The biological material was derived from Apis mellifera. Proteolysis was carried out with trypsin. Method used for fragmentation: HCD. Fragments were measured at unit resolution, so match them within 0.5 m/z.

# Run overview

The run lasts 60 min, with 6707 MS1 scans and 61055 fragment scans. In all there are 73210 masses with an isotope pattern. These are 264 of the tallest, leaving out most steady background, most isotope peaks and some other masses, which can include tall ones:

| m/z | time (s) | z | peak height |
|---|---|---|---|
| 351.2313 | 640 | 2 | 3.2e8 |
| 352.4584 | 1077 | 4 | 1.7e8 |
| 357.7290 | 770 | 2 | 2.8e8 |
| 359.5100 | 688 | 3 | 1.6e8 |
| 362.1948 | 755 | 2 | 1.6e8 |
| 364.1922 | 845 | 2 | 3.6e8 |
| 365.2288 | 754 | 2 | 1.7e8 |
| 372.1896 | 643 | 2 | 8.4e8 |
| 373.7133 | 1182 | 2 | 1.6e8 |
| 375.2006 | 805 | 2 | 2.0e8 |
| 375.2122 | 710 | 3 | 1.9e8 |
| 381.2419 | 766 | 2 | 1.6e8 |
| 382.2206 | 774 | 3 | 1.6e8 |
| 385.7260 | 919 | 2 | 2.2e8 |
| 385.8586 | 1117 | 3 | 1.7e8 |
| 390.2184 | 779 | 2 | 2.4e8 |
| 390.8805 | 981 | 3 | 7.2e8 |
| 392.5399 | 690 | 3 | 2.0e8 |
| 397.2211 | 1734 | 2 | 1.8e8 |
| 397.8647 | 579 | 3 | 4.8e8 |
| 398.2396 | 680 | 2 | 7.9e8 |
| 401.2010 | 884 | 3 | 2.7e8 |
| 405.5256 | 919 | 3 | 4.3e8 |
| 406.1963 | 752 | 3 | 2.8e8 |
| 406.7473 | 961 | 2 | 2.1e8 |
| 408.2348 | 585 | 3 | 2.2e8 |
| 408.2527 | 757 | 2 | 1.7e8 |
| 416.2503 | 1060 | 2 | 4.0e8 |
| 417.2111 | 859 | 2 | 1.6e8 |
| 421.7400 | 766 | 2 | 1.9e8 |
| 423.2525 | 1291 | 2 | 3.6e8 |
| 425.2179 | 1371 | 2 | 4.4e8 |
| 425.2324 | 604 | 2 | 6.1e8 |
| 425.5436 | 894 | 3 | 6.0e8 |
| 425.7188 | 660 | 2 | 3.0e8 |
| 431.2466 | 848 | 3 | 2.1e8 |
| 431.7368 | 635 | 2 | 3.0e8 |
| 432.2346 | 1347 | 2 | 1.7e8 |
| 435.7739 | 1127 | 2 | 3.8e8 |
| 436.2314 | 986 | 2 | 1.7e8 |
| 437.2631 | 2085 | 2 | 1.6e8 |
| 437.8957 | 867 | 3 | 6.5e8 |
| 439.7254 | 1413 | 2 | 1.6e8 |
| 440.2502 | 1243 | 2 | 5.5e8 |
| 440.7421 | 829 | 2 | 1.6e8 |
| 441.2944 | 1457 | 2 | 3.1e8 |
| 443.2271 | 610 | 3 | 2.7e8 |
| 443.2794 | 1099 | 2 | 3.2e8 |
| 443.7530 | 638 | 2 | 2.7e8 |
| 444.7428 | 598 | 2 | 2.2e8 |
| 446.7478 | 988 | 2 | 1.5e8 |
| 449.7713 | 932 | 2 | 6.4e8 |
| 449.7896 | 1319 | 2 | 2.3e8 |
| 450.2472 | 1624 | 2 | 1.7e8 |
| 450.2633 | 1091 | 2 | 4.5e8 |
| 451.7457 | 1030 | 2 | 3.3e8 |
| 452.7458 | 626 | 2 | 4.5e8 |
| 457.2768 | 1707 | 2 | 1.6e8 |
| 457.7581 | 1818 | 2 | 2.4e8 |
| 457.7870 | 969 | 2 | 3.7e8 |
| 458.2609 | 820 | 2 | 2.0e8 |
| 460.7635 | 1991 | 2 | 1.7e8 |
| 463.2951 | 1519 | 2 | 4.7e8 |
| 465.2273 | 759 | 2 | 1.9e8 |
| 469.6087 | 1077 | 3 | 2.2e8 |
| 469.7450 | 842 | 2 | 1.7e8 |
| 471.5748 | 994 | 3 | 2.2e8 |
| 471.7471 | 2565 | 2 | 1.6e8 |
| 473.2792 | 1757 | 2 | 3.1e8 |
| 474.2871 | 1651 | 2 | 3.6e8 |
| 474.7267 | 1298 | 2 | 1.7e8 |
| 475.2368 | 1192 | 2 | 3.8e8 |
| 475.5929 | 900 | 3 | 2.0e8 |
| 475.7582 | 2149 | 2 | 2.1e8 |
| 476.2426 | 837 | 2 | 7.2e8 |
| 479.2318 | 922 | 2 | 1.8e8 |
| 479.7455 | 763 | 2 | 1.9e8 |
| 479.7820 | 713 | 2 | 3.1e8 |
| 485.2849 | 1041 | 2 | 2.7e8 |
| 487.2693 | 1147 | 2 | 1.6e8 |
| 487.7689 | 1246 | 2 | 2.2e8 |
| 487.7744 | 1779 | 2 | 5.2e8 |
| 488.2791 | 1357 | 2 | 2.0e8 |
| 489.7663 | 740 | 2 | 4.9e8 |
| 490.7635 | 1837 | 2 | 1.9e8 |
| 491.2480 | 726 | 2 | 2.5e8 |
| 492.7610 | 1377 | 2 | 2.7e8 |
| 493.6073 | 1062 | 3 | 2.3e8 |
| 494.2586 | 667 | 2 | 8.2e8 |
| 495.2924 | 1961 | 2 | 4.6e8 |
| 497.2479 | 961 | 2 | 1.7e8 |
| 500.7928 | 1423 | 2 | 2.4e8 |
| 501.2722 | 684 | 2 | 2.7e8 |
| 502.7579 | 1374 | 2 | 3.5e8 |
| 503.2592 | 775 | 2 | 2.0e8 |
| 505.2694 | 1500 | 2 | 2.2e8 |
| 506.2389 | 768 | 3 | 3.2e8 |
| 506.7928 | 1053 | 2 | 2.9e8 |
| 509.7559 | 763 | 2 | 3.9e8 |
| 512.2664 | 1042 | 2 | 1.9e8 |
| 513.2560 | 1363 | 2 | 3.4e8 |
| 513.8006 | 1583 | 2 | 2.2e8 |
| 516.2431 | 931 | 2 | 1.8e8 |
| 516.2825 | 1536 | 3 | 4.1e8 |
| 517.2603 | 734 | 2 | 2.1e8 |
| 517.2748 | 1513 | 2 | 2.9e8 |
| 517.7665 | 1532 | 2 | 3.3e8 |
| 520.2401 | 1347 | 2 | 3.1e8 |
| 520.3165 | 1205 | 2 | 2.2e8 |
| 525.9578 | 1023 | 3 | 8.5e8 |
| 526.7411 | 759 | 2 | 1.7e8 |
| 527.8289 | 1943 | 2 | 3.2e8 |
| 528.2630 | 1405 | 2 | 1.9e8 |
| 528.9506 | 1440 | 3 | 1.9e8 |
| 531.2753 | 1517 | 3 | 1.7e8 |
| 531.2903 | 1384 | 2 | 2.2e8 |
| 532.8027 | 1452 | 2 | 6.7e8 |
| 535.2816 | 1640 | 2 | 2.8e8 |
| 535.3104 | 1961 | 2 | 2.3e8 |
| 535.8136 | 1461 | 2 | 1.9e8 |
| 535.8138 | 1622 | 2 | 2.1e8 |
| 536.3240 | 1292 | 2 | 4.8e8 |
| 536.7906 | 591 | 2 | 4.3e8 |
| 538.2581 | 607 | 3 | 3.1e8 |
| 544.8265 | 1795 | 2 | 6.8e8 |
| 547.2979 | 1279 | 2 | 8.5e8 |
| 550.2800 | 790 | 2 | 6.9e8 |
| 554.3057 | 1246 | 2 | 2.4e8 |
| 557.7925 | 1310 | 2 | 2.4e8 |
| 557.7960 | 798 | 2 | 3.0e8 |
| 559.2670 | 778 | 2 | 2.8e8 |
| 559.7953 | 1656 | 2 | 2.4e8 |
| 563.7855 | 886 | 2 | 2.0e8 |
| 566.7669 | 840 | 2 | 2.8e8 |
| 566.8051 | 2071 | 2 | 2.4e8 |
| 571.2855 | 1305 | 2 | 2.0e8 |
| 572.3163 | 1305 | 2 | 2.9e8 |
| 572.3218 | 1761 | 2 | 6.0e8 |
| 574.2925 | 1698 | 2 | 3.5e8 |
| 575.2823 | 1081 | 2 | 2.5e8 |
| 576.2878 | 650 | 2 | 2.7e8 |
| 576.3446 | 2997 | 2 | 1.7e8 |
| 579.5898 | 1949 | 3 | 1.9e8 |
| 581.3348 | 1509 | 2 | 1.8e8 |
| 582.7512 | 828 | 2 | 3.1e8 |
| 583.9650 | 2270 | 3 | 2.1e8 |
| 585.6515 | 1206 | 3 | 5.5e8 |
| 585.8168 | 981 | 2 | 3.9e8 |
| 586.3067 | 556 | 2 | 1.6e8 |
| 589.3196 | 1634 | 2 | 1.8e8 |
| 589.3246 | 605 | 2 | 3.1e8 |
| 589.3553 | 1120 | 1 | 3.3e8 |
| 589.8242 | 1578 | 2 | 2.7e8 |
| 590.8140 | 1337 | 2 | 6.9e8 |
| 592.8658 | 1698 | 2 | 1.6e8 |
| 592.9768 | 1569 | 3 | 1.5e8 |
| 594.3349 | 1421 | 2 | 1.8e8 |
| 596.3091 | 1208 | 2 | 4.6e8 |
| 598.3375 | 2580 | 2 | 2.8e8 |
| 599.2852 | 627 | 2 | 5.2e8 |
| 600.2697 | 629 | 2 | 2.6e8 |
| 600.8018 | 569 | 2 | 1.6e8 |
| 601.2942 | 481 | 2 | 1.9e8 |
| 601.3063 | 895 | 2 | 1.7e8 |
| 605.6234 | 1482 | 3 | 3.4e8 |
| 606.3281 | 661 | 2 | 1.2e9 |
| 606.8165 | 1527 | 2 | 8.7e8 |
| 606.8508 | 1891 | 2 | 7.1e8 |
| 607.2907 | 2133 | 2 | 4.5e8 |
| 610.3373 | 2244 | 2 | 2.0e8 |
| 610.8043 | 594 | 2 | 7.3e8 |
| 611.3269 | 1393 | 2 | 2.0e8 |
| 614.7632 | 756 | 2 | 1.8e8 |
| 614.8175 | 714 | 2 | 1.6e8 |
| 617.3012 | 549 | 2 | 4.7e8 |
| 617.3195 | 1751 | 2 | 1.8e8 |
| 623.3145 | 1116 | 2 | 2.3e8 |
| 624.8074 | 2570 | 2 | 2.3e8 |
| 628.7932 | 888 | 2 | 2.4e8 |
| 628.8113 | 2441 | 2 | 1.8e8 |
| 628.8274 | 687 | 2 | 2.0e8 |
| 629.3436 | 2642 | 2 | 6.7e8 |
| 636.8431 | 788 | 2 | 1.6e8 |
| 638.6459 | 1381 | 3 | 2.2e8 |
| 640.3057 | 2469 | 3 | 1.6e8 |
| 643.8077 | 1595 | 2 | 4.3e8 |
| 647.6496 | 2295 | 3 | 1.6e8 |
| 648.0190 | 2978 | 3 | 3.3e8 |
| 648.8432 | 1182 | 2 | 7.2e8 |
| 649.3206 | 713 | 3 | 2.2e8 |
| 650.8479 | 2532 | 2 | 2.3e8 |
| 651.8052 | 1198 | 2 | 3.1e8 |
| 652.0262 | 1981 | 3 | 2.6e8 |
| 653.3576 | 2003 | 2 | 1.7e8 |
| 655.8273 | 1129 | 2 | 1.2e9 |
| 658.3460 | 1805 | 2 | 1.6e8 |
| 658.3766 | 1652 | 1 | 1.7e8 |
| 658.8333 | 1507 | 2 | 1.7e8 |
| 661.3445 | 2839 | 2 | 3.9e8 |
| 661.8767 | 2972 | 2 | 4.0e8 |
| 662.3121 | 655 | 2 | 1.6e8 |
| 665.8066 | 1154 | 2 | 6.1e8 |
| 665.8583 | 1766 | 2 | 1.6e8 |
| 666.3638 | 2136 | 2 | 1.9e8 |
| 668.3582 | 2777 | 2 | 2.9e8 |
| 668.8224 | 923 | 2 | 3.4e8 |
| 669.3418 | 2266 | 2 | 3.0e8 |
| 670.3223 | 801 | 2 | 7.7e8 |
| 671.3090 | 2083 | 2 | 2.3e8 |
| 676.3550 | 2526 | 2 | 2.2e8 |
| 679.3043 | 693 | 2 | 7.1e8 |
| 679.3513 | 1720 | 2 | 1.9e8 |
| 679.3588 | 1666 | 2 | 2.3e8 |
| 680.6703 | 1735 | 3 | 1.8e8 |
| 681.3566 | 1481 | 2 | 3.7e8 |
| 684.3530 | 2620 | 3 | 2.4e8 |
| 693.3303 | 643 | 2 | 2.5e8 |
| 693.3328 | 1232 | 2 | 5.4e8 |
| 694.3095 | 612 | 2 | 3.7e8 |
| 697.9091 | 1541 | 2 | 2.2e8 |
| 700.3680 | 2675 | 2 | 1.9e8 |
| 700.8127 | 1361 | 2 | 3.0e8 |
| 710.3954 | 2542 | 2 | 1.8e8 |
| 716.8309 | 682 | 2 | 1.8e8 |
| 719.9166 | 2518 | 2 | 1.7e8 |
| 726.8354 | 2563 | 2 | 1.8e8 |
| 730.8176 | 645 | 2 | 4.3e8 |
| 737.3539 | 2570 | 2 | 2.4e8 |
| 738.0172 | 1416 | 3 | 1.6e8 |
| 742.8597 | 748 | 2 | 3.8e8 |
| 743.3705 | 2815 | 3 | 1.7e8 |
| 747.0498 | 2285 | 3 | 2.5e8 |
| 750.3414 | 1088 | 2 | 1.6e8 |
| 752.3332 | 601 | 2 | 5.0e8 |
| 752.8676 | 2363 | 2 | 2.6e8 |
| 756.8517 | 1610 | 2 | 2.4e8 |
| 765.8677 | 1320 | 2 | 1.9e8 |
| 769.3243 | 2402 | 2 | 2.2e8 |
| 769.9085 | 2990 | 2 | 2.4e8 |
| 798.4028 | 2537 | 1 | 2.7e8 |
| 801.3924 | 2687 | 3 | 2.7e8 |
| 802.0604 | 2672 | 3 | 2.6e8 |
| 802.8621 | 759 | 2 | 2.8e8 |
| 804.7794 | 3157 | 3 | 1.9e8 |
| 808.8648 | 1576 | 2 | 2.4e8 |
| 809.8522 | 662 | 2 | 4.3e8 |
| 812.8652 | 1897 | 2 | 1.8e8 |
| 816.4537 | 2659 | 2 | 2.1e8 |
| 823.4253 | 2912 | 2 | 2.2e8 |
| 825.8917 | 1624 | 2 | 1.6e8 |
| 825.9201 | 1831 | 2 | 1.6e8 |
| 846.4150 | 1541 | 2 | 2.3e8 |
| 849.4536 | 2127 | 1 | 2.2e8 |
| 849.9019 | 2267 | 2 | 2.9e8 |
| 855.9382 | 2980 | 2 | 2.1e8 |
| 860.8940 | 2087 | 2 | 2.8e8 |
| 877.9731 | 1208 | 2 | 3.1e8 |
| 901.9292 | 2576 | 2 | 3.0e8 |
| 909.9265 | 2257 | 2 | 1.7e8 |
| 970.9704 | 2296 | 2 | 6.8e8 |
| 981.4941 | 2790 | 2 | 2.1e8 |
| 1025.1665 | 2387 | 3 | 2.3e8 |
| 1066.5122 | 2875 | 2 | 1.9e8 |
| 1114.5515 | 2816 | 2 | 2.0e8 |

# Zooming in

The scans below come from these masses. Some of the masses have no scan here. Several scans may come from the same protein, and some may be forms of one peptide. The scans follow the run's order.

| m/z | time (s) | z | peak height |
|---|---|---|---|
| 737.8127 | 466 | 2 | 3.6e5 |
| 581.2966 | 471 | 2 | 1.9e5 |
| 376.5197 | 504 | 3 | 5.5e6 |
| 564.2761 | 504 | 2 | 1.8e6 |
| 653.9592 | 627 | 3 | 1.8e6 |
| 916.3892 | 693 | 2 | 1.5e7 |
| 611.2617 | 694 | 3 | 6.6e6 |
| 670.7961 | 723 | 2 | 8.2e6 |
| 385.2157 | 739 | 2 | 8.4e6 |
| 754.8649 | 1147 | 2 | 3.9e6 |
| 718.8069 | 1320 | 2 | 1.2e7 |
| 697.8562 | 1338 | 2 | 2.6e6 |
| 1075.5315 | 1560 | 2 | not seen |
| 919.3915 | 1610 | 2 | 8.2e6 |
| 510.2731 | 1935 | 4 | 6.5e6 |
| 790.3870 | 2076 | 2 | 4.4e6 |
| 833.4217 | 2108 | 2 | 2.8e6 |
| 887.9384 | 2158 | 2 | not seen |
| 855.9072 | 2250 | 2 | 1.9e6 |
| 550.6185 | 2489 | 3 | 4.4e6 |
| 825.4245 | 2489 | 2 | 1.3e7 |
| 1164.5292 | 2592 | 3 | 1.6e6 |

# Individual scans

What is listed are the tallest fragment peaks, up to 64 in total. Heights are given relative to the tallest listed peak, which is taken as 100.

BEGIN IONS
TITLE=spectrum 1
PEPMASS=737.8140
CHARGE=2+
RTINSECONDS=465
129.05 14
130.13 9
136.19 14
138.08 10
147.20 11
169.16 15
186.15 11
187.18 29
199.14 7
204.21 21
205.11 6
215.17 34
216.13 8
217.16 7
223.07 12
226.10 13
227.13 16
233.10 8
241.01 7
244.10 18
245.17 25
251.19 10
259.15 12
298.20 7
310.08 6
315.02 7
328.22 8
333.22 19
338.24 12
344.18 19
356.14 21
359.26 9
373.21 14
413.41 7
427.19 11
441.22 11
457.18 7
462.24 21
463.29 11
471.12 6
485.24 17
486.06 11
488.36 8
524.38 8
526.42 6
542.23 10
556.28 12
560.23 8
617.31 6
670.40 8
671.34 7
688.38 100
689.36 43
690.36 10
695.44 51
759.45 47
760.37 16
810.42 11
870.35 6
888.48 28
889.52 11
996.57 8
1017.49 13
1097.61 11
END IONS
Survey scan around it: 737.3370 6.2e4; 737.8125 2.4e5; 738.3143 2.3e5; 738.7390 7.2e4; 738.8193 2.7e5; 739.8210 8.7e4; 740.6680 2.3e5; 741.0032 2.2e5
ID: VDENEEAPEEEGK
Confidence: high
Lower-ranked matches: -
Protein: Heat shock protein 83 (LOC411700, A0A7M7GZK8)
Assignments: 688.38 y6+; 759.45 y7+; 689.36 y6+ iso1; 215.17 b2+; 187.18 a2+ or y2-NH3+; 888.48 y8+; 462.24 y4+; 204.21 y2+; 333.22 y3+; 344.18 b3+; 760.37 y7+ iso1; 1017.49 y9+; 147.20 y1+; 441.22 b4-NH3+; 186.15 y2-H2O+; 889.52 y8+ iso1; 670.40 y6-H2O+; 996.57 b9-NH3+; 870.35 y8-H2O+

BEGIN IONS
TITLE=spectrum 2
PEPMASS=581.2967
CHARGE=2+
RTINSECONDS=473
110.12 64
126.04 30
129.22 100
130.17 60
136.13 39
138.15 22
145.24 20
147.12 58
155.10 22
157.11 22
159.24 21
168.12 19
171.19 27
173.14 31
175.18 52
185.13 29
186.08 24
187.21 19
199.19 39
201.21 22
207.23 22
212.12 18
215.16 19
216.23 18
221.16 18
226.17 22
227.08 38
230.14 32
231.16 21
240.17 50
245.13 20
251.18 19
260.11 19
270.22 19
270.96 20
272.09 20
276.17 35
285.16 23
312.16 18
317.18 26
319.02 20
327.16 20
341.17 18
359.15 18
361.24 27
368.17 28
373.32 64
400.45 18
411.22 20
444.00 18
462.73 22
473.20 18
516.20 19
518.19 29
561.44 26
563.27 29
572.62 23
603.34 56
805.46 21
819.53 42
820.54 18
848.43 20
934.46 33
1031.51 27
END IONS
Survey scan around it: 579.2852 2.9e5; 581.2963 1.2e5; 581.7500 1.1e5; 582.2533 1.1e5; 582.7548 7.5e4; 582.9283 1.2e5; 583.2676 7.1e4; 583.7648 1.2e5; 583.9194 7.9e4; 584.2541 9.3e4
ID: QTLSEAQTQR
Confidence: low
Lower-ranked matches: -
Protein: Structural maintenance of chromosomes protein (412832, A0A7M7TFJ4), if the peptide is right
Assignments: 603.34 y5+; 175.18 y1+; 819.53 y7+; 230.14 b2+; 572.62 parent-H2O++; 285.16 y2-H2O+; 157.11 y1-H2O+; 212.12 b2-H2O+; 820.54 y7+ iso1

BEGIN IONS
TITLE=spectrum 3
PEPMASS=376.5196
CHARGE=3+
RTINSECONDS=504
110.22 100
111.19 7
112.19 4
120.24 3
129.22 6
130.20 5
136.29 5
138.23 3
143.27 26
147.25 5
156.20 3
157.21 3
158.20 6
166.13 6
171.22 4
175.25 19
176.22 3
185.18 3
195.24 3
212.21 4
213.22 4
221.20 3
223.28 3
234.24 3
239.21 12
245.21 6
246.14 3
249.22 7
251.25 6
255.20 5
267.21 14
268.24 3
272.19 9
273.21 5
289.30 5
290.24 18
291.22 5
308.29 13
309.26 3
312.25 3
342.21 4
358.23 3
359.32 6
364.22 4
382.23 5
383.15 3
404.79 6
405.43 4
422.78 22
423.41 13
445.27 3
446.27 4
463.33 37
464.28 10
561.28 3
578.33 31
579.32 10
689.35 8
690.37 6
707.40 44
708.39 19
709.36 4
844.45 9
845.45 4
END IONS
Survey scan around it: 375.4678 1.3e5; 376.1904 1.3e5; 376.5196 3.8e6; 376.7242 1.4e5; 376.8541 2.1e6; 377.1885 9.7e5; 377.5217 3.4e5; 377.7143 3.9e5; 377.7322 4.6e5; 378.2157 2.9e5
ID: LGIHEDSSNR
Confidence: high
Lower-ranked matches: -
Protein: Heat shock protein 83 (LOC411700, A0A7M7GZK8)
Assignments: 110.22 immonium H; 707.40 y6+; 463.33 y4+; 578.33 y5+; 143.27 a2+; 422.78 y7++; 175.25 y1+; 708.39 y6+ iso1; 579.32 y5+ iso1; 464.28 y4+ iso1; 844.45 y7+; 272.19 y2-NH3+; 689.35 y6-H2O+; 158.20 y1-NH3+; 289.30 y2+; 845.45 y7+ iso1; 446.27 y4-NH3+; 171.22 b2+; 157.21 y1-H2O+; 358.23 y3-H2O+; 445.27 y4-H2O+

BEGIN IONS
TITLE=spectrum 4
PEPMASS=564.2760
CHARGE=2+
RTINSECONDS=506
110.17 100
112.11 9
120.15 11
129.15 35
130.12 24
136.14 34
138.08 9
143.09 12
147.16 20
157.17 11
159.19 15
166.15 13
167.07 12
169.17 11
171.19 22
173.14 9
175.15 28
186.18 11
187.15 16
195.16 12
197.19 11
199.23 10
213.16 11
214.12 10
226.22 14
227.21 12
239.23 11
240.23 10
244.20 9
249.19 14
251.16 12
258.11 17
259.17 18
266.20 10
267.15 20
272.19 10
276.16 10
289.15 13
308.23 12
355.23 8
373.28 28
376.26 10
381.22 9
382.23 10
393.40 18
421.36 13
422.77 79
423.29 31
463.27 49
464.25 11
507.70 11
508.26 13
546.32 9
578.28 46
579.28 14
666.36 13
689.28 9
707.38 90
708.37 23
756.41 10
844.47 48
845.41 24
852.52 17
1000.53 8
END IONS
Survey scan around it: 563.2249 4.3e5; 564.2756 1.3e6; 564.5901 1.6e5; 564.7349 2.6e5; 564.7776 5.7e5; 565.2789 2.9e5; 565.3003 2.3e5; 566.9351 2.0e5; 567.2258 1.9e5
The same neutral mass as scan 3, at another charge and at about the same time. The peaks in common include scan 3's b2+, y1+, y2+, y4+, y5+, y6+, y7+ and y7++.
ID: LGIHEDSSNR
Confidence: high
Lower-ranked matches: -
Protein: Heat shock protein 83 (LOC411700, A0A7M7GZK8)
Assignments: 110.17 immonium H; 707.38 y6+; 422.77 y7++; 463.27 y4+; 844.47 y7+; 578.28 y5+; 175.15 y1+; 845.41 y7+ iso1; 708.37 y6+ iso1; 171.19 b2+; 393.40 a4+; 579.28 y5+ iso1; 289.15 y2+; 421.36 b4+; 143.09 a2+; 157.17 y1-H2O+; 464.25 y4+ iso1; 266.20 b3-H2O+; 376.26 y3+; 272.19 y2-NH3+

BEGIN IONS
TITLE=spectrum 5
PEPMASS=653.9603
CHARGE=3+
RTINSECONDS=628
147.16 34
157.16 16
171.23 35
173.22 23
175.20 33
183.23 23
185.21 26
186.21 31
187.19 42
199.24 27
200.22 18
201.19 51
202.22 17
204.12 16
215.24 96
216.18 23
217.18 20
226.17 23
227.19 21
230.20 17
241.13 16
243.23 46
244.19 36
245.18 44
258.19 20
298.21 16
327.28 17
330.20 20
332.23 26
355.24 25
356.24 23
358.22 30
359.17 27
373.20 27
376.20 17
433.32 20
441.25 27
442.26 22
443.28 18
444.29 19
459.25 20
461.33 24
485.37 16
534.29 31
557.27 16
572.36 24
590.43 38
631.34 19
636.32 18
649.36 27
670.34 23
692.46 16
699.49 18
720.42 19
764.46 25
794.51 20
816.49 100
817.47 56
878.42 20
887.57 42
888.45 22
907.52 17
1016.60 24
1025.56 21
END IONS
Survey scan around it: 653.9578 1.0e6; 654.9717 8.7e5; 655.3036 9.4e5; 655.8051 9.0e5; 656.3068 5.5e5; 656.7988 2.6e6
ID: IEDVDENEEAPEEEGKK
Confidence: high
Lower-ranked matches: -
Protein: Heat shock protein 83 (LOC411700, A0A7M7GZK8)
Assignments: 816.49 y7+; 215.24 a2+; 817.47 y7+ iso1; 243.23 b2+; 887.57 y8+; 590.43 y5+; 147.16 y1+; 358.22 b3+; 332.23 y3+; 572.36 b5+; 461.33 y4+; 1016.60 y9+; 888.45 y8+ iso1; 330.20 a3+; 444.29 y8++ or y4-NH3+; 907.52 b16++

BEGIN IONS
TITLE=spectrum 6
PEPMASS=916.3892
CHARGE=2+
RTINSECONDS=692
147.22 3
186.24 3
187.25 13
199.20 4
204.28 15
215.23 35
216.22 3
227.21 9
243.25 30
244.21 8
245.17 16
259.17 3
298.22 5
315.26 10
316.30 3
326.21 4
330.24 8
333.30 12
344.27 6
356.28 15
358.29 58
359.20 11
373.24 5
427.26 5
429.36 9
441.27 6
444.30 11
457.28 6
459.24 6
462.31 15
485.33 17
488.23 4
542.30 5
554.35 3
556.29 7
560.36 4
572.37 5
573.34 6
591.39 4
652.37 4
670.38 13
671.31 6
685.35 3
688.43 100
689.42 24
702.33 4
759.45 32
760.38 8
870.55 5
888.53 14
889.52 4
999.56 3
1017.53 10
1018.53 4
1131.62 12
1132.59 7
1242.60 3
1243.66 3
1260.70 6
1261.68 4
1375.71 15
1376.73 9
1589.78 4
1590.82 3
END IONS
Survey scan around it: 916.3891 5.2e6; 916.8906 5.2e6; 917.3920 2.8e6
Compared with scan 5, the neutral mass is about 128.10 Da lighter. Recurring here: that scan's b2+, b3+, b5+ and y1+. Moved by the same mass: that scan's y3+ to 204.28 (y2+ here), y4+ to 333.30 (y3+ here), y5+ to 462.31 (y4+ here), y7+ to 688.43 (y6+ here), y8+ to 759.45 (y7+ here).
ID: IEDVDENEEAPEEEGK
Confidence: high
Lower-ranked matches: -
Protein: Heat shock protein 83 (LOC411700, A0A7M7GZK8)
Assignments: 688.43 y6+; 358.29 b3+; 215.23 a2+; 759.45 y7+; 243.25 b2+; 689.42 y6+ iso1; 1375.71 y12+; 462.31 y4+; 204.28 y2+; 888.53 y8+; 187.25 y2-NH3+; 670.38 y6-H2O+; 333.30 y3+; 1131.62 y10+; 444.30 y4-H2O+; 359.20 b3+ iso1; 315.26 y3-H2O+; 1017.53 y9+; 429.36 a4+; 1376.73 y12+ iso1; 330.24 a3+; 760.38 y7+ iso1; 1132.59 y10+ iso1; 1260.70 y11+; 457.28 b4+; 573.34 y5-H2O+; 870.55 y8-H2O+; 572.37 b5+; 591.39 y5+; 1589.78 y14+; 889.52 y8+ iso1; 1018.53 y9+ iso1; 1261.68 y11+ iso1; 1243.66 y11-NH3+; 186.24 y2-H2O+; 999.56 y9-H2O+; 554.35 b5-H2O+; 1242.60 y11-H2O+; 147.22 y1+; 1590.82 y14+ iso1

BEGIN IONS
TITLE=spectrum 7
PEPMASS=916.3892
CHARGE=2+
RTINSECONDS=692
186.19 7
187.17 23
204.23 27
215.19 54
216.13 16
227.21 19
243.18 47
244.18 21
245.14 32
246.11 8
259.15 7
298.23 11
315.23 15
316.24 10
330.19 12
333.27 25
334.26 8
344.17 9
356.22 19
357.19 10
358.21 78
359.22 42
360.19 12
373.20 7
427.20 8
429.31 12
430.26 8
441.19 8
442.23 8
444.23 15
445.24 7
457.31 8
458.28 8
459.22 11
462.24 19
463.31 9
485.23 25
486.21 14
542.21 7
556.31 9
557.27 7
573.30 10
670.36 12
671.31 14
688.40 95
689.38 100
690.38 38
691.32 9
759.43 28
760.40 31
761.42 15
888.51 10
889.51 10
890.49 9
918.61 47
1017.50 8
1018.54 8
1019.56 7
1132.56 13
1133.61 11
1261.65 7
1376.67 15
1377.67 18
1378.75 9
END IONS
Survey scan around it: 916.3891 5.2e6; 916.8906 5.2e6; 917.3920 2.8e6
The same precursor as scan 6 and at about the same time. The peaks in common include that scan's b4+, y2+, y3+, y4+, y6+, y7+, y8+ and y9+.
ID: IEDVDENEEAPEEEGK
Confidence: high
Lower-ranked matches: -
Protein: Heat shock protein 83 (LOC411700, A0A7M7GZK8)
Assignments: 688.40 y6+; 358.21 b3+; 215.19 a2+; 243.18 b2+; 759.43 y7+; 204.23 y2+; 333.27 y3+; 187.17 y2-NH3+; 462.24 y4+; 315.23 y3-H2O+; 444.23 y4-H2O+; 671.31 y6-NH3+; 429.31 a4+; 670.36 y6-H2O+; 330.19 a3+; 888.51 y8+; 573.30 y5-H2O+; 457.31 b4+; 1017.50 y9+; 186.19 y2-H2O+

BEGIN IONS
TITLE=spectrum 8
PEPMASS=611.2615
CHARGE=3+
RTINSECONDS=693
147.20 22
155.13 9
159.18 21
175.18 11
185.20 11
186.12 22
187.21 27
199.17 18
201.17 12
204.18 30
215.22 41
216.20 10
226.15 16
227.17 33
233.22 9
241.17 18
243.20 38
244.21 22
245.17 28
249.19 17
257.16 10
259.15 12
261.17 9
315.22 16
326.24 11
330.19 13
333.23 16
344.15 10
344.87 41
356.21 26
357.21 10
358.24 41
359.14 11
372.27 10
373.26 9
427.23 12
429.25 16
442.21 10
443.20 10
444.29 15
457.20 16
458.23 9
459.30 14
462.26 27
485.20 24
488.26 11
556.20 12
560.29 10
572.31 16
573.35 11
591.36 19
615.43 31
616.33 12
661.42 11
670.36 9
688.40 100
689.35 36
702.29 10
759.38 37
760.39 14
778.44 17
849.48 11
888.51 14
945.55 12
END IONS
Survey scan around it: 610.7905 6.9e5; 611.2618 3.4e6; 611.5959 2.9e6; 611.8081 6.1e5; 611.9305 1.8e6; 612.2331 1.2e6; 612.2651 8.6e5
Same neutral mass as scan 6, in a different charge state and at about the same time. Shared peaks include scan 6's y1+, y2+, y3+, y4+, y5+, y6+, y7+ and y8+.
ID: IEDVDENEEAPEEEGK
Confidence: high
Lower-ranked matches: -
Protein: Heat shock protein 83 (LOC411700, A0A7M7GZK8)
Assignments: 688.40 y6+; 215.22 a2+; 358.24 b3+; 344.87 y6++; 243.20 b2+; 759.38 y7+; 689.35 y6+ iso1; 204.18 y2+; 462.26 y4+; 187.21 y2-NH3+; 147.20 y1+; 591.36 y5+; 572.31 b5+; 333.23 y3+; 429.25 a4+; 315.22 y3-H2O+; 457.20 b4+; 444.29 y4-H2O+; 888.51 y8+; 760.39 y7+ iso1; 330.19 a3+; 359.14 b3+ iso1; 670.36 y6-H2O+

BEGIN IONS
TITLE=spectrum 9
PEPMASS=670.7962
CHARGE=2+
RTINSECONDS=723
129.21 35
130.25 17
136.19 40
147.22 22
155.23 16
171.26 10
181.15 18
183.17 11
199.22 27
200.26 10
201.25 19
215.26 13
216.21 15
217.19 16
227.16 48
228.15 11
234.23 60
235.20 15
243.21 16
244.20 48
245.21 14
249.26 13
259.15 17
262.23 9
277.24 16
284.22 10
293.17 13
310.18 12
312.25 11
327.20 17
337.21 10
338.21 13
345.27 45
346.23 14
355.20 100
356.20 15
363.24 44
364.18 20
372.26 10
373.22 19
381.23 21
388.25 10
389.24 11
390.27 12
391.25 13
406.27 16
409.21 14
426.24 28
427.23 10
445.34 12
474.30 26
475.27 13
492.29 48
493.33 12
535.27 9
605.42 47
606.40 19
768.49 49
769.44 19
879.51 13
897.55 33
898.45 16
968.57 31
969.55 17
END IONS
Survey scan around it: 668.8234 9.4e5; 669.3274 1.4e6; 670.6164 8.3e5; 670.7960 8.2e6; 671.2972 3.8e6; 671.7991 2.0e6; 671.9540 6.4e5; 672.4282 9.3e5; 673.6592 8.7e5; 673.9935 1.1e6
ID: EDQAEYLEESK
Confidence: high
Lower-ranked matches: -
Protein: Heat shock protein 83 (LOC411700, A0A7M7GZK8)
Assignments: 355.20 b3-H2O+; 234.23 y2+; 768.49 y6+; 227.16 b2-H2O+; 492.29 y4+; 605.42 y5+; 345.27 a3+; 363.24 y3+; 136.19 immonium Y; 129.21 y1-H2O+; 897.55 y7+; 968.57 y8+; 426.24 b4-H2O+; 474.30 y4-H2O+; 147.22 y1+; 373.22 b3+; 769.44 y6+ iso1; 969.55 y8+ iso1; 898.45 y7+ iso1; 217.19 a2+ or y2-NH3+; 216.21 y2-H2O+; 245.21 b2+; 879.51 y7-H2O+; 493.33 y4+ iso1

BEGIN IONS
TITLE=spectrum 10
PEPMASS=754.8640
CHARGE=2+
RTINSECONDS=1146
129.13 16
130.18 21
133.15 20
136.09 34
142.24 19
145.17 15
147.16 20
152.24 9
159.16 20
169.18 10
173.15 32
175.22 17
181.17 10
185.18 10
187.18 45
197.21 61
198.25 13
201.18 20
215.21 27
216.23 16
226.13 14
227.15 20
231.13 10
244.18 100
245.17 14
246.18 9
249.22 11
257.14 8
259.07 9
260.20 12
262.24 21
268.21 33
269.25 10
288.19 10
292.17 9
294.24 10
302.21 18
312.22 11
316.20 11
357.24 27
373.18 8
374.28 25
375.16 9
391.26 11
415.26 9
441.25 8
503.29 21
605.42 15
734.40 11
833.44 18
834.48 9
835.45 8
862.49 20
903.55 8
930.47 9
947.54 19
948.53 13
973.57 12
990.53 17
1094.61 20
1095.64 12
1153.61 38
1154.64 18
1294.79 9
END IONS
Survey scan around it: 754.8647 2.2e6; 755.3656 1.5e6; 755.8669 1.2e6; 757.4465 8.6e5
ID: LTAEFNSNEENIK
Confidence: high
Lower-ranked matches: -
Protein: Structural maintenance of chromosomes protein (412832, A0A7M7TFJ4)
Assignments: 197.21 b2-H2O+; 187.18 a2+; 268.21 b3-H2O+; 215.21 b2+; 357.24 y3-NH3+; 374.28 y3+; 503.29 y4+; 147.16 y1+; 1094.61 y9+; 947.54 y8+; 833.44 y7+; 129.13 y1-H2O+; 948.53 y8+ iso1; 1095.64 y9+ iso1; 260.20 y2+; 930.47 y8-NH3+; 415.26 b4+; 834.48 y7+ iso1

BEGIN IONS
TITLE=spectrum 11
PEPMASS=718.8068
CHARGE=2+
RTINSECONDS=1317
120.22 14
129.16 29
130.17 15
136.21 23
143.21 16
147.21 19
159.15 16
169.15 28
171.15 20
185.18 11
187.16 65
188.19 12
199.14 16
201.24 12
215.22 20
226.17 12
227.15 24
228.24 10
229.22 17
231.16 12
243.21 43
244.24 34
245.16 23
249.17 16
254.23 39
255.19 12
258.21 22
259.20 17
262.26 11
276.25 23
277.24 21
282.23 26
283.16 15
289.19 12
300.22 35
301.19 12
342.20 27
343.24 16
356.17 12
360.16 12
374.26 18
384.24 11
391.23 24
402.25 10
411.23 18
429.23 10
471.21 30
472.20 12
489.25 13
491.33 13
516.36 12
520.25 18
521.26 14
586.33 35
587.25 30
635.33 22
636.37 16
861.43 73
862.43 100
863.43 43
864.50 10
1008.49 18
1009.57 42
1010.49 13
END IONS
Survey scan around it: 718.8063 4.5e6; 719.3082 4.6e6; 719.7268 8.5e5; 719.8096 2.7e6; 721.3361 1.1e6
ID: EGLEFPEDEDEK
Confidence: high
Lower-ranked matches: -
Protein: Heat shock protein 83 (LOC411700, A0A7M7GZK8)
Assignments: 861.43 y7+; 187.16 b2+; 300.22 b3+; 129.16 y1-H2O+; 169.15 b2-H2O+; 282.23 b3-H2O+; 391.23 y3+; 276.25 y2+; 258.21 y2-H2O+; 635.33 y5+; 147.21 y1+; 1008.49 y8+; 520.25 y4+; 374.26 y3-NH3+; 411.23 b4-H2O+; 159.15 a2+; 120.22 immonium F; 429.23 b4+

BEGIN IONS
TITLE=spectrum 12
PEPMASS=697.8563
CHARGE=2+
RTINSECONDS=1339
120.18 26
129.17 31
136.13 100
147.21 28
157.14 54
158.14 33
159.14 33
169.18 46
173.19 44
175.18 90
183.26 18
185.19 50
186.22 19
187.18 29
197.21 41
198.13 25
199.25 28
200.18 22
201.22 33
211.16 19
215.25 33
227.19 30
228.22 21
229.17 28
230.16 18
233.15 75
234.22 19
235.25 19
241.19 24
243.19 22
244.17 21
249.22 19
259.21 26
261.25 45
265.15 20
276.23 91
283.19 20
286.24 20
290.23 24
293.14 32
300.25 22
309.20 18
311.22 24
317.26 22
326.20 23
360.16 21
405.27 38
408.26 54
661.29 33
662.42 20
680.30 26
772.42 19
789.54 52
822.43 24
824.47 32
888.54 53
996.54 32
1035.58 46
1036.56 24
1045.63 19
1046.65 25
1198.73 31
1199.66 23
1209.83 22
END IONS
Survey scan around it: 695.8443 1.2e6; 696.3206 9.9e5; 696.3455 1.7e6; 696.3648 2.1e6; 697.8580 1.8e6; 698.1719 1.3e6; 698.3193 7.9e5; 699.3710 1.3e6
ID: VPYFVQNTEAAR
Confidence: high
Lower-ranked matches: -
Protein: N-sulphoglucosamine sulphohydrolase (LOC550884, A0A7M7TFR2)
Assignments: 136.13 immonium Y; 175.18 y1+; 157.14 y1-H2O+; 888.54 y8+; 789.54 y7+; 169.18 a2+; 1035.58 y9+; 197.21 b2+; 661.29 y6+; 1198.73 y10+; 229.17 y2-NH3+; 120.18 immonium F; 1036.56 y9+ iso1; 1199.66 y10+ iso1; 300.25 y3-NH3+; 317.26 y3+; 360.16 b3+; 772.42 y7-NH3+

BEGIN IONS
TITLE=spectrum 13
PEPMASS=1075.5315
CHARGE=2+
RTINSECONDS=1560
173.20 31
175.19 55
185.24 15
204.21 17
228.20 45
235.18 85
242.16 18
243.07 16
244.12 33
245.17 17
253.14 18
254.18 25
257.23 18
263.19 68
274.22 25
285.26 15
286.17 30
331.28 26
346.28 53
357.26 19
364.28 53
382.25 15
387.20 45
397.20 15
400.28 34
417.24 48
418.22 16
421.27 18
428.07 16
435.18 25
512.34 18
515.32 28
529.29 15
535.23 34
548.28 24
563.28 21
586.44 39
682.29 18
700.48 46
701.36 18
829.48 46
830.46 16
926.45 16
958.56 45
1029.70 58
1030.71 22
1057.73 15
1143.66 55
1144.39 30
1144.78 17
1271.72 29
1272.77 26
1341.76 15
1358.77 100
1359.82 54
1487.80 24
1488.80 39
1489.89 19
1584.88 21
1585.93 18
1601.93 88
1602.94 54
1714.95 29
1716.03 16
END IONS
ID: YVTALNESQNAEENAQIVR as its M+1 isotope
Confidence: high
Lower-ranked matches: -
Protein: Structural maintenance of chromosomes protein (412832, A0A7M7TFJ4)
Assignments: 1358.77 y12+; 1601.93 y14+; 235.18 a2+; 263.19 b2+; 1029.70 y9+; 1143.66 y10+; 175.19 y1+; 1359.82 y12+ iso1; 1602.94 y14+ iso1; 346.28 b3-H2O+; 364.28 b3+; 417.24 b4-H2O+; 829.48 y7+; 700.48 y6+; 387.20 y3+; 958.56 y8+; 586.44 y5+; 1271.72 y11+; 1714.95 y15+; 515.32 y4+ or y9++; 1272.77 y11+ iso1; 274.22 y2+; 435.18 b4+; 548.28 b5+; 1487.80 y13+; 1030.71 y9+ iso1; 1584.88 y14-NH3+; 701.36 y6+ iso1; 257.23 y2-NH3+; 1585.93 y14-NH3+ iso1; 1716.03 y15+ iso1; 830.46 y7+ iso1; 418.22 b4-H2O+ iso1; 1341.76 y12-NH3+

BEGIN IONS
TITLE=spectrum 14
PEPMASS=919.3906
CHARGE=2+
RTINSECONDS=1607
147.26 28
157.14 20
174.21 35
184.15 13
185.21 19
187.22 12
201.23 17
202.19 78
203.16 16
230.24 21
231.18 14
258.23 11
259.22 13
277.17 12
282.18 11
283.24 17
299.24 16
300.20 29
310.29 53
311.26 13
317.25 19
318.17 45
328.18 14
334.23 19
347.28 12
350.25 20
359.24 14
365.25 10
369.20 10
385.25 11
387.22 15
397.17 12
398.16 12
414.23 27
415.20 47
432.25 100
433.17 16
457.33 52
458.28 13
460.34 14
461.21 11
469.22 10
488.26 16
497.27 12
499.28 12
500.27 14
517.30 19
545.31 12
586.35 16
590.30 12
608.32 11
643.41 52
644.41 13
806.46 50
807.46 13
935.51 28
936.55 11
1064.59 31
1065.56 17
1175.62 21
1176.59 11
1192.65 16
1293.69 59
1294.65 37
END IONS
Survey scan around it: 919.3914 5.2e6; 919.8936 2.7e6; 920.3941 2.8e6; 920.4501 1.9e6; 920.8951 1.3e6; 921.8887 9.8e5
ID: NSDDITQEEYGEFYK
Confidence: high
Lower-ranked matches: -
Protein: Heat shock protein 83 (LOC411700, A0A7M7GZK8)
Assignments: 432.25 b4+; 202.19 b2+; 1293.69 y10+; 310.29 y2+; 457.33 y3+; 643.41 y5+; 806.46 y6+; 415.20 b4-NH3+; 1294.65 y10+ iso1; 174.21 a2+; 1064.59 y8+; 300.20 b3-NH3+; 147.26 y1+; 935.51 y7+; 414.23 b4-H2O+; 1175.62 y9-NH3+; 317.25 b3+; 185.21 b2-NH3+; 517.30 a5+; 1065.56 y8+ iso1; 433.17 b4+ iso1; 1192.65 y9+; 299.24 b3-H2O+; 586.35 y4+; 644.41 y5+ iso1; 807.46 y6+ iso1; 458.28 y3+ iso1; 184.15 b2-H2O+; 545.31 b5+; 936.55 y7+ iso1; 1176.59 y9-NH3+ iso1

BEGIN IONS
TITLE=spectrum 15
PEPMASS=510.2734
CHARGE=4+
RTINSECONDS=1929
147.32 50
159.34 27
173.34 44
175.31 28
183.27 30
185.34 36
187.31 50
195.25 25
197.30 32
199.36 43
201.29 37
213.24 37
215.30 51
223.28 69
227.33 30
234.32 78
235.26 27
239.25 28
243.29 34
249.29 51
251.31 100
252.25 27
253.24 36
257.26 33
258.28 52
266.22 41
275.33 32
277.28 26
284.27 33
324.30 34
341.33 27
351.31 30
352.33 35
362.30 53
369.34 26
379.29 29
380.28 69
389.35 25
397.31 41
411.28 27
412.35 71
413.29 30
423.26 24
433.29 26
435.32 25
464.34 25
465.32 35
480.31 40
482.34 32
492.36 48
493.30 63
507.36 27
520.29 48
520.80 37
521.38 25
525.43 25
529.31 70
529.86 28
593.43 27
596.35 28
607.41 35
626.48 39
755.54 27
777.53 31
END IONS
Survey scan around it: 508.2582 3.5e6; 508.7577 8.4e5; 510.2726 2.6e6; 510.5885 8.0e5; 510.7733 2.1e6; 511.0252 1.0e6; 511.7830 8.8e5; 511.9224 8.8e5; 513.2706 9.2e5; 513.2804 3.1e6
ID: HLEINPDHTIIETLHQK
Confidence: high
Lower-ranked matches: -
Protein: Heat shock protein 83 (LOC411700, A0A7M7GZK8)
Assignments: 251.31 b2+; 412.35 y3+; 529.31 b9++; 223.28 a2+; 380.28 b3+; 493.30 b4+; 147.32 y1+; 626.48 y5+; 607.41 b5+; 352.33 a3+; 257.26 y2-H2O+; 275.33 y2+; 755.54 y6+; 507.36 y4-H2O+; 525.43 y4+

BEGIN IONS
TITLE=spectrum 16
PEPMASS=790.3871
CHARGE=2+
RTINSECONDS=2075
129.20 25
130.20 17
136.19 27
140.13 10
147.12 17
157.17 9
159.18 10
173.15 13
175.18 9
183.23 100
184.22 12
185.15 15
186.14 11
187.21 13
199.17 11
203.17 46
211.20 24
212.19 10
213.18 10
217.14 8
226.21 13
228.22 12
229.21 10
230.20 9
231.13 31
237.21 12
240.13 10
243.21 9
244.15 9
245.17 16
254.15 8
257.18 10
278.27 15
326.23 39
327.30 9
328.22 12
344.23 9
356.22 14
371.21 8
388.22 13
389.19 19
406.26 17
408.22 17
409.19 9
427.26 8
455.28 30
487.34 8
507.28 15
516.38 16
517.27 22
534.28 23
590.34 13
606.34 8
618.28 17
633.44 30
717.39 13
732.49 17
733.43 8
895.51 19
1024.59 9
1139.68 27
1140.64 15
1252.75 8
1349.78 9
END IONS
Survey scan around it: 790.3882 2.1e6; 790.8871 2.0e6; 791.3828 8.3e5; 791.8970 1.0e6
ID: TEPIDEYVVQQMK
Confidence: high
Lower-ranked matches: -
Protein: Heat shock protein 83 (LOC411700, A0A7M7GZK8)
Assignments: 203.17 a2+; 231.13 b2+; 633.44 y5+; 136.19 immonium Y; 1139.68 y9+; 129.20 y1-H2O+; 534.28 y4+; 517.27 y4-NH3+; 389.19 y3-NH3+; 895.51 y7+; 732.49 y6+; 406.26 y3+; 147.12 y1+; 516.38 y4-H2O+; 1140.64 y9+ iso1; 278.27 y2+; 388.22 y3-H2O+; 328.22 b3+; 1349.78 y11+; 1024.59 y8+; 1252.75 y10+; 733.43 y6+ iso1

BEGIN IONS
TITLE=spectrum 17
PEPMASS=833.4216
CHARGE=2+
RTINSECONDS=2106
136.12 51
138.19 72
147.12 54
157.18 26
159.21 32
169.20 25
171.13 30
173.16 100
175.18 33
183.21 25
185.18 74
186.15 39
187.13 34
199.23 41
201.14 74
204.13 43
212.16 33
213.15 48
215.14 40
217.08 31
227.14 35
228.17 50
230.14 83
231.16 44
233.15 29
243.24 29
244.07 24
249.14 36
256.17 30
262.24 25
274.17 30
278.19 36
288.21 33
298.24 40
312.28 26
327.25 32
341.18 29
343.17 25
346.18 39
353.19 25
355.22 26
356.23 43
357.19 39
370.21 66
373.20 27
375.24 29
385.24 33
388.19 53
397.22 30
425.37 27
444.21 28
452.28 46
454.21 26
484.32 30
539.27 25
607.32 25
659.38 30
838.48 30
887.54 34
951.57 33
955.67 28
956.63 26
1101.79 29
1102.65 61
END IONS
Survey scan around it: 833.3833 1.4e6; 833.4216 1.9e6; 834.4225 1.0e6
ID: NDGTLTIIDTGIGM(ox)TK
Confidence: fairly high
Lower-ranked matches: -
Protein: Heat shock protein 83 (LOC411700, A0A7M7GZK8)
Assignments: 230.14 b2+; 370.21 b4-H2O+; 147.12 y1+; 388.19 b4+; 213.15 b2-NH3+; 452.28 y4+; 212.16 b2-H2O+; 951.57 y9+; 838.48 y8+; 484.32 b5-NH3+; 1101.79 b11+

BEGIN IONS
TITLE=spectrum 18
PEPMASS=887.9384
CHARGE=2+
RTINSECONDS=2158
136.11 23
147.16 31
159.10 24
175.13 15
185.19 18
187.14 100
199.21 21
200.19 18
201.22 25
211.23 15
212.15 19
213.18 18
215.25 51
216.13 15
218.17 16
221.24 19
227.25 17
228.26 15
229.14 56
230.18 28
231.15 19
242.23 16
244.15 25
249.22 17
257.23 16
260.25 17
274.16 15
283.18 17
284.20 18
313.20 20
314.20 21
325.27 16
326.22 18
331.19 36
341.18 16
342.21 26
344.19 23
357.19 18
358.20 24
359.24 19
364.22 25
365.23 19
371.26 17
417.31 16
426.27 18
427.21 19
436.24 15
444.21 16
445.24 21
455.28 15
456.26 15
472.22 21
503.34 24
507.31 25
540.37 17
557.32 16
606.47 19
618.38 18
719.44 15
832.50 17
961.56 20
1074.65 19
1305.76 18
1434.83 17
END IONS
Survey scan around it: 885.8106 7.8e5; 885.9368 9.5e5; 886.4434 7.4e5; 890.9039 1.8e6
ID: DVETGAQLETLDNELK
Confidence: high
Lower-ranked matches: -
Protein: Structural maintenance of chromosomes protein (412832, A0A7M7TFJ4)
Assignments: 187.14 a2+; 215.25 b2+; 147.16 y1+; 503.34 y4+; 344.19 b3+; 445.24 b4+; 961.56 y8+; 427.21 b4-H2O+; 1074.65 y9+; 618.38 y5+; 326.22 b3-H2O+; 260.25 y2+; 371.26 y3-H2O+; 832.50 y7+; 242.23 y2-H2O+; 417.31 a4+

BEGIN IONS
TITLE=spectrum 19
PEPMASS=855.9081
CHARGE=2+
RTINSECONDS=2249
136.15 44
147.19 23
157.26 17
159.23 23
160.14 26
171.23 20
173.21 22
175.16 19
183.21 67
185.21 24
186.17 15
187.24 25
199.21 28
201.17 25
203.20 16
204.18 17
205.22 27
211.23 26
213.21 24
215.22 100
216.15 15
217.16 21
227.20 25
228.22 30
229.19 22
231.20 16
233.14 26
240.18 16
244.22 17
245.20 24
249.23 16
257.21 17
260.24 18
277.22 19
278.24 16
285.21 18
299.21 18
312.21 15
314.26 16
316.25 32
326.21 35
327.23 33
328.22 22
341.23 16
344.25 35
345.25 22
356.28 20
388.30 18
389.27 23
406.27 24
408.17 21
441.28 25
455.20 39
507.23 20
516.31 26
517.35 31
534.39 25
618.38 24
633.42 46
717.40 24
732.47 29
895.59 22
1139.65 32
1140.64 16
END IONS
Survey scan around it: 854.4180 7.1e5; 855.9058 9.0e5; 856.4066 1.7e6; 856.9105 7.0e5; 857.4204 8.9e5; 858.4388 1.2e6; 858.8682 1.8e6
Against scan 16, this peptide measures about 131.04 Da heavier. Recurring here: scan 16's y1+, y2+, y3+, y4+, y5+, y6+, y7+ and y9+.
ID: MTEPIDEYVVQQMK
Confidence: high
Lower-ranked matches: -
Protein: Heat shock protein 83 (LOC411700, A0A7M7GZK8)
Assignments: 215.22 b2-H2O+; 633.42 y5+; 136.15 immonium Y; 344.25 b3-H2O+; 1139.65 y9+; 517.35 y4-NH3+; 732.47 y6+; 205.22 a2+; 516.31 y4-H2O+; 233.14 b2+; 534.39 y4+; 441.28 b4-H2O+; 406.27 y3+; 147.19 y1+; 389.27 y3-NH3+; 895.59 y7+; 388.30 y3-H2O+; 260.24 y2-H2O+; 1140.64 y9+ iso1; 278.24 y2+

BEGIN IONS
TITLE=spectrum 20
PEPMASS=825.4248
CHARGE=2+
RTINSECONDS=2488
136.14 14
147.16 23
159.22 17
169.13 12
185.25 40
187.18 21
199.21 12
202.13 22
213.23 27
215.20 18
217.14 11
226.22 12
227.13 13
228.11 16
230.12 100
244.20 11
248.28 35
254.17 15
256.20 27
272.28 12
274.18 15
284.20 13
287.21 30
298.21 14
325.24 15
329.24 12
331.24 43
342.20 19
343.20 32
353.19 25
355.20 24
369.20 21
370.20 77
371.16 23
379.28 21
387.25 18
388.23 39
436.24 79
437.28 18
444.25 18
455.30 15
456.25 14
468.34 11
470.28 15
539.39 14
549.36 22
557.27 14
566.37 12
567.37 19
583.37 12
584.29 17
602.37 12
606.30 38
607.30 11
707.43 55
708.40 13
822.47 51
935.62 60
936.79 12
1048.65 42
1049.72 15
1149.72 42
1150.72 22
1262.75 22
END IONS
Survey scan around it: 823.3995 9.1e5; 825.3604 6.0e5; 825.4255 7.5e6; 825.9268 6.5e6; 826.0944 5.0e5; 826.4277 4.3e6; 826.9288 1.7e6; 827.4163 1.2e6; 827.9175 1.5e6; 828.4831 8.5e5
Against scan 17, this peptide measures about 15.99 Da lighter. The peaks in common include that scan's b2+, b4+ and y1+. Moved by the same mass: scan 17's y4+ to 436.24, y8+ to 822.47, y9+ to 935.62.
ID: NDGTLTIIDTGIGMTK
Confidence: high
Lower-ranked matches: -
Protein: Heat shock protein 83 (LOC411700, A0A7M7GZK8)
Assignments: 230.12 b2+; 436.24 y4+; 370.20 b4-H2O+; 935.62 y9+; 707.43 y7+; 822.47 y8+; 1048.65 y10+; 1149.72 y11+; 388.23 b4+; 606.30 y6+; 248.28 y2+; 287.21 b3+; 147.16 y1+; 549.36 y5+; 1262.75 y12+; 1150.72 y11+ iso1; 202.13 a2+; 379.28 y3+; 437.28 y4+ iso1; 584.29 b6-H2O+; 1049.72 y10+ iso1; 708.40 y7+ iso1; 602.37 b6+; 936.79 y9+ iso1; 607.30 y6+ iso1; 468.34 y9++

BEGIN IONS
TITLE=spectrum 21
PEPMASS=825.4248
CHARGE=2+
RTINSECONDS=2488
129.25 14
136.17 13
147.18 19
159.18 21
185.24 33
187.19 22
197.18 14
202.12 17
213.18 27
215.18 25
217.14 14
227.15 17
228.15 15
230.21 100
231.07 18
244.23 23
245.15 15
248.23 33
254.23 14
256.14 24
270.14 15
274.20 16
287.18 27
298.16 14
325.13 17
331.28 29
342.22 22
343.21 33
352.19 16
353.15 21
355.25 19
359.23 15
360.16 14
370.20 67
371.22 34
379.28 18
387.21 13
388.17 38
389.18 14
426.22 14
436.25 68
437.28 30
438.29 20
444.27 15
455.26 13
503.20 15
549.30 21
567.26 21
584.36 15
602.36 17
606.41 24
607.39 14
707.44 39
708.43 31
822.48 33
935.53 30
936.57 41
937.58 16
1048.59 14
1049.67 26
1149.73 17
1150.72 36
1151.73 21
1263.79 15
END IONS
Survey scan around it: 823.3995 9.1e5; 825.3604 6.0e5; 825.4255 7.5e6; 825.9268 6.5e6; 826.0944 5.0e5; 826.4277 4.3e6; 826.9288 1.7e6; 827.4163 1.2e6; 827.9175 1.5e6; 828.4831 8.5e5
The same precursor as scan 20 and at about the same time. Shared peaks include scan 20's y4+, y5+, y6+, y7+, y8+, y9+, y10+ and y11+.
ID: NDGTLTIIDTGIGMTK
Confidence: high
Lower-ranked matches: -
Protein: Heat shock protein 83 (LOC411700, A0A7M7GZK8)
Assignments: 230.21 b2+; 436.25 y4+; 370.20 b4-H2O+; 707.44 y7+; 388.17 b4+; 822.48 y8+; 248.23 y2+; 935.53 y9+; 213.18 b2-NH3+; 287.18 b3+; 606.41 y6+; 549.30 y5+; 147.18 y1+; 379.28 y3+; 202.12 a2+; 1149.73 y11+; 602.36 b6+; 270.14 b3-NH3+; 584.36 b6-H2O+; 1048.59 y10+; 129.25 y1-H2O+

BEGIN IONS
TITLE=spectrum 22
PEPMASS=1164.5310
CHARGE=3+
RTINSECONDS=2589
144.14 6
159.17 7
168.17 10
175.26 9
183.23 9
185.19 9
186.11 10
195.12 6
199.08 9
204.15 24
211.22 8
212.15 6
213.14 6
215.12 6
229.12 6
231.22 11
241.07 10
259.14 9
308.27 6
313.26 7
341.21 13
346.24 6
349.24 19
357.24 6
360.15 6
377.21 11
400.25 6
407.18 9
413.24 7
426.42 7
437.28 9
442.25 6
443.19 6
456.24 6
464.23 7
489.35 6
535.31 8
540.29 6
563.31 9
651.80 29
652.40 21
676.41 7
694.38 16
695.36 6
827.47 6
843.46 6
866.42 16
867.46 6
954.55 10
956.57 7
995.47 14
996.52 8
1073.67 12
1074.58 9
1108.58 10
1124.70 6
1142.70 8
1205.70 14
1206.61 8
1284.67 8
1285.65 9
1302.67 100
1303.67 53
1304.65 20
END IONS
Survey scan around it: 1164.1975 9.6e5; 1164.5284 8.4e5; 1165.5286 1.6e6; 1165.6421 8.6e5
ID: LGLGIDEEESVSEEQTTEEIPPLEGDTEDSSR as its M+1 isotope
Confidence: fairly high
Lower-ranked matches: -
Protein: Heat shock protein 83 (LOC411700, A0A7M7GZK8)
Assignments: 1302.67 y12+; 1303.67 y12+ iso1; 651.80 y12++; 349.24 y3+; 866.42 y8+; 694.38 y6+; 995.47 y9+; 1205.70 y11+; 341.21 b4+; 1108.58 y10+; 175.26 y1+; 1285.65 y12-NH3+; 1284.67 y12-H2O+; 1142.70 b11+; 1206.61 y11+ iso1; 996.52 y9+ iso1; 426.42 a5+; 956.57 b9+; 464.23 y4+; 313.26 a4+; 676.41 y6-H2O+; 1124.70 b11-H2O+; 695.36 y6+ iso1; 827.47 b8+; 867.46 y8+ iso1

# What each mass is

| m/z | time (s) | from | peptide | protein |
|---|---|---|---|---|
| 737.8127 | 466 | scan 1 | VDENEEAPEEEGK | Heat shock protein 83 (A0A7M7GZK8) |
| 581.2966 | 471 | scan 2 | QTLSEAQTQR (uncertain) | Structural maintenance of chromosomes protein (A0A7M7TFJ4), if the peptide is right |
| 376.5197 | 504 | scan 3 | LGIHEDSSNR | Heat shock protein 83 (A0A7M7GZK8) |
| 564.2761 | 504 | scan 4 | LGIHEDSSNR | Heat shock protein 83 (A0A7M7GZK8) |
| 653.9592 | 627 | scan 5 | IEDVDENEEAPEEEGKK | Heat shock protein 83 (A0A7M7GZK8) |
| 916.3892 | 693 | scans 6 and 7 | IEDVDENEEAPEEEGK | Heat shock protein 83 (A0A7M7GZK8) |
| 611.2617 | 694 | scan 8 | IEDVDENEEAPEEEGK | Heat shock protein 83 (A0A7M7GZK8) |
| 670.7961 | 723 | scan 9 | EDQAEYLEESK | Heat shock protein 83 (A0A7M7GZK8) |
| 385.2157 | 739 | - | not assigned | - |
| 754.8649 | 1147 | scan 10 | LTAEFNSNEENIK | Structural maintenance of chromosomes protein (A0A7M7TFJ4) |
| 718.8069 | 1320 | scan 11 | EGLEFPEDEDEK | Heat shock protein 83 (A0A7M7GZK8) |
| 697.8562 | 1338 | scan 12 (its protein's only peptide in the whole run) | VPYFVQNTEAAR | N-sulphoglucosamine sulphohydrolase (A0A7M7TFR2) (rests on one peptide) |
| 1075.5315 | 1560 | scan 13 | YVTALNESQNAEENAQIVR as its M+1 isotope | Structural maintenance of chromosomes protein (A0A7M7TFJ4) |
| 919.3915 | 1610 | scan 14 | NSDDITQEEYGEFYK | Heat shock protein 83 (A0A7M7GZK8) |
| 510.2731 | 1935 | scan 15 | HLEINPDHTIIETLHQK | Heat shock protein 83 (A0A7M7GZK8) |
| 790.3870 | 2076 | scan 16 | TEPIDEYVVQQMK | Heat shock protein 83 (A0A7M7GZK8) |
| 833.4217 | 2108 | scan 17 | NDGTLTIIDTGIGM(ox)TK | Heat shock protein 83 (A0A7M7GZK8) |
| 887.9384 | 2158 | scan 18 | DVETGAQLETLDNELK | Structural maintenance of chromosomes protein (A0A7M7TFJ4) |
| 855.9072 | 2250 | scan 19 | MTEPIDEYVVQQMK | Heat shock protein 83 (A0A7M7GZK8) |
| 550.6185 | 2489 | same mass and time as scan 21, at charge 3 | NDGTLTIIDTGIGMTK | Heat shock protein 83 (A0A7M7GZK8) |
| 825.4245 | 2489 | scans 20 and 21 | NDGTLTIIDTGIGMTK | Heat shock protein 83 (A0A7M7GZK8) |
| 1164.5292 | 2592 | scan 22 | LGLGIDEEESVSEEQTTEEIPPLEGDTEDSSR as its M+1 isotope | Heat shock protein 83 (A0A7M7GZK8) |

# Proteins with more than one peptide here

- Scans 1, 3, 4, 5, 6, 7, 8, 9, 11, 14, 15, 16, 17, 19, 20, 21 and 22: 12 peptides of Heat shock protein 83 (LOC411700, A0A7M7GZK8). These scans cover residues 80-95, 187-197, 246-262, 288-302, 435-444, 509-522, 535-546, 621-637 and 682-713 of its 718 residues.
- Scans 10, 13 and 18: 3 peptides of Structural maintenance of chromosomes protein (412832, A0A7M7TFJ4). These scans cover residues 239-257, 289-304 and 313-325 of its 1177 residues. Scan 2 may belong here too.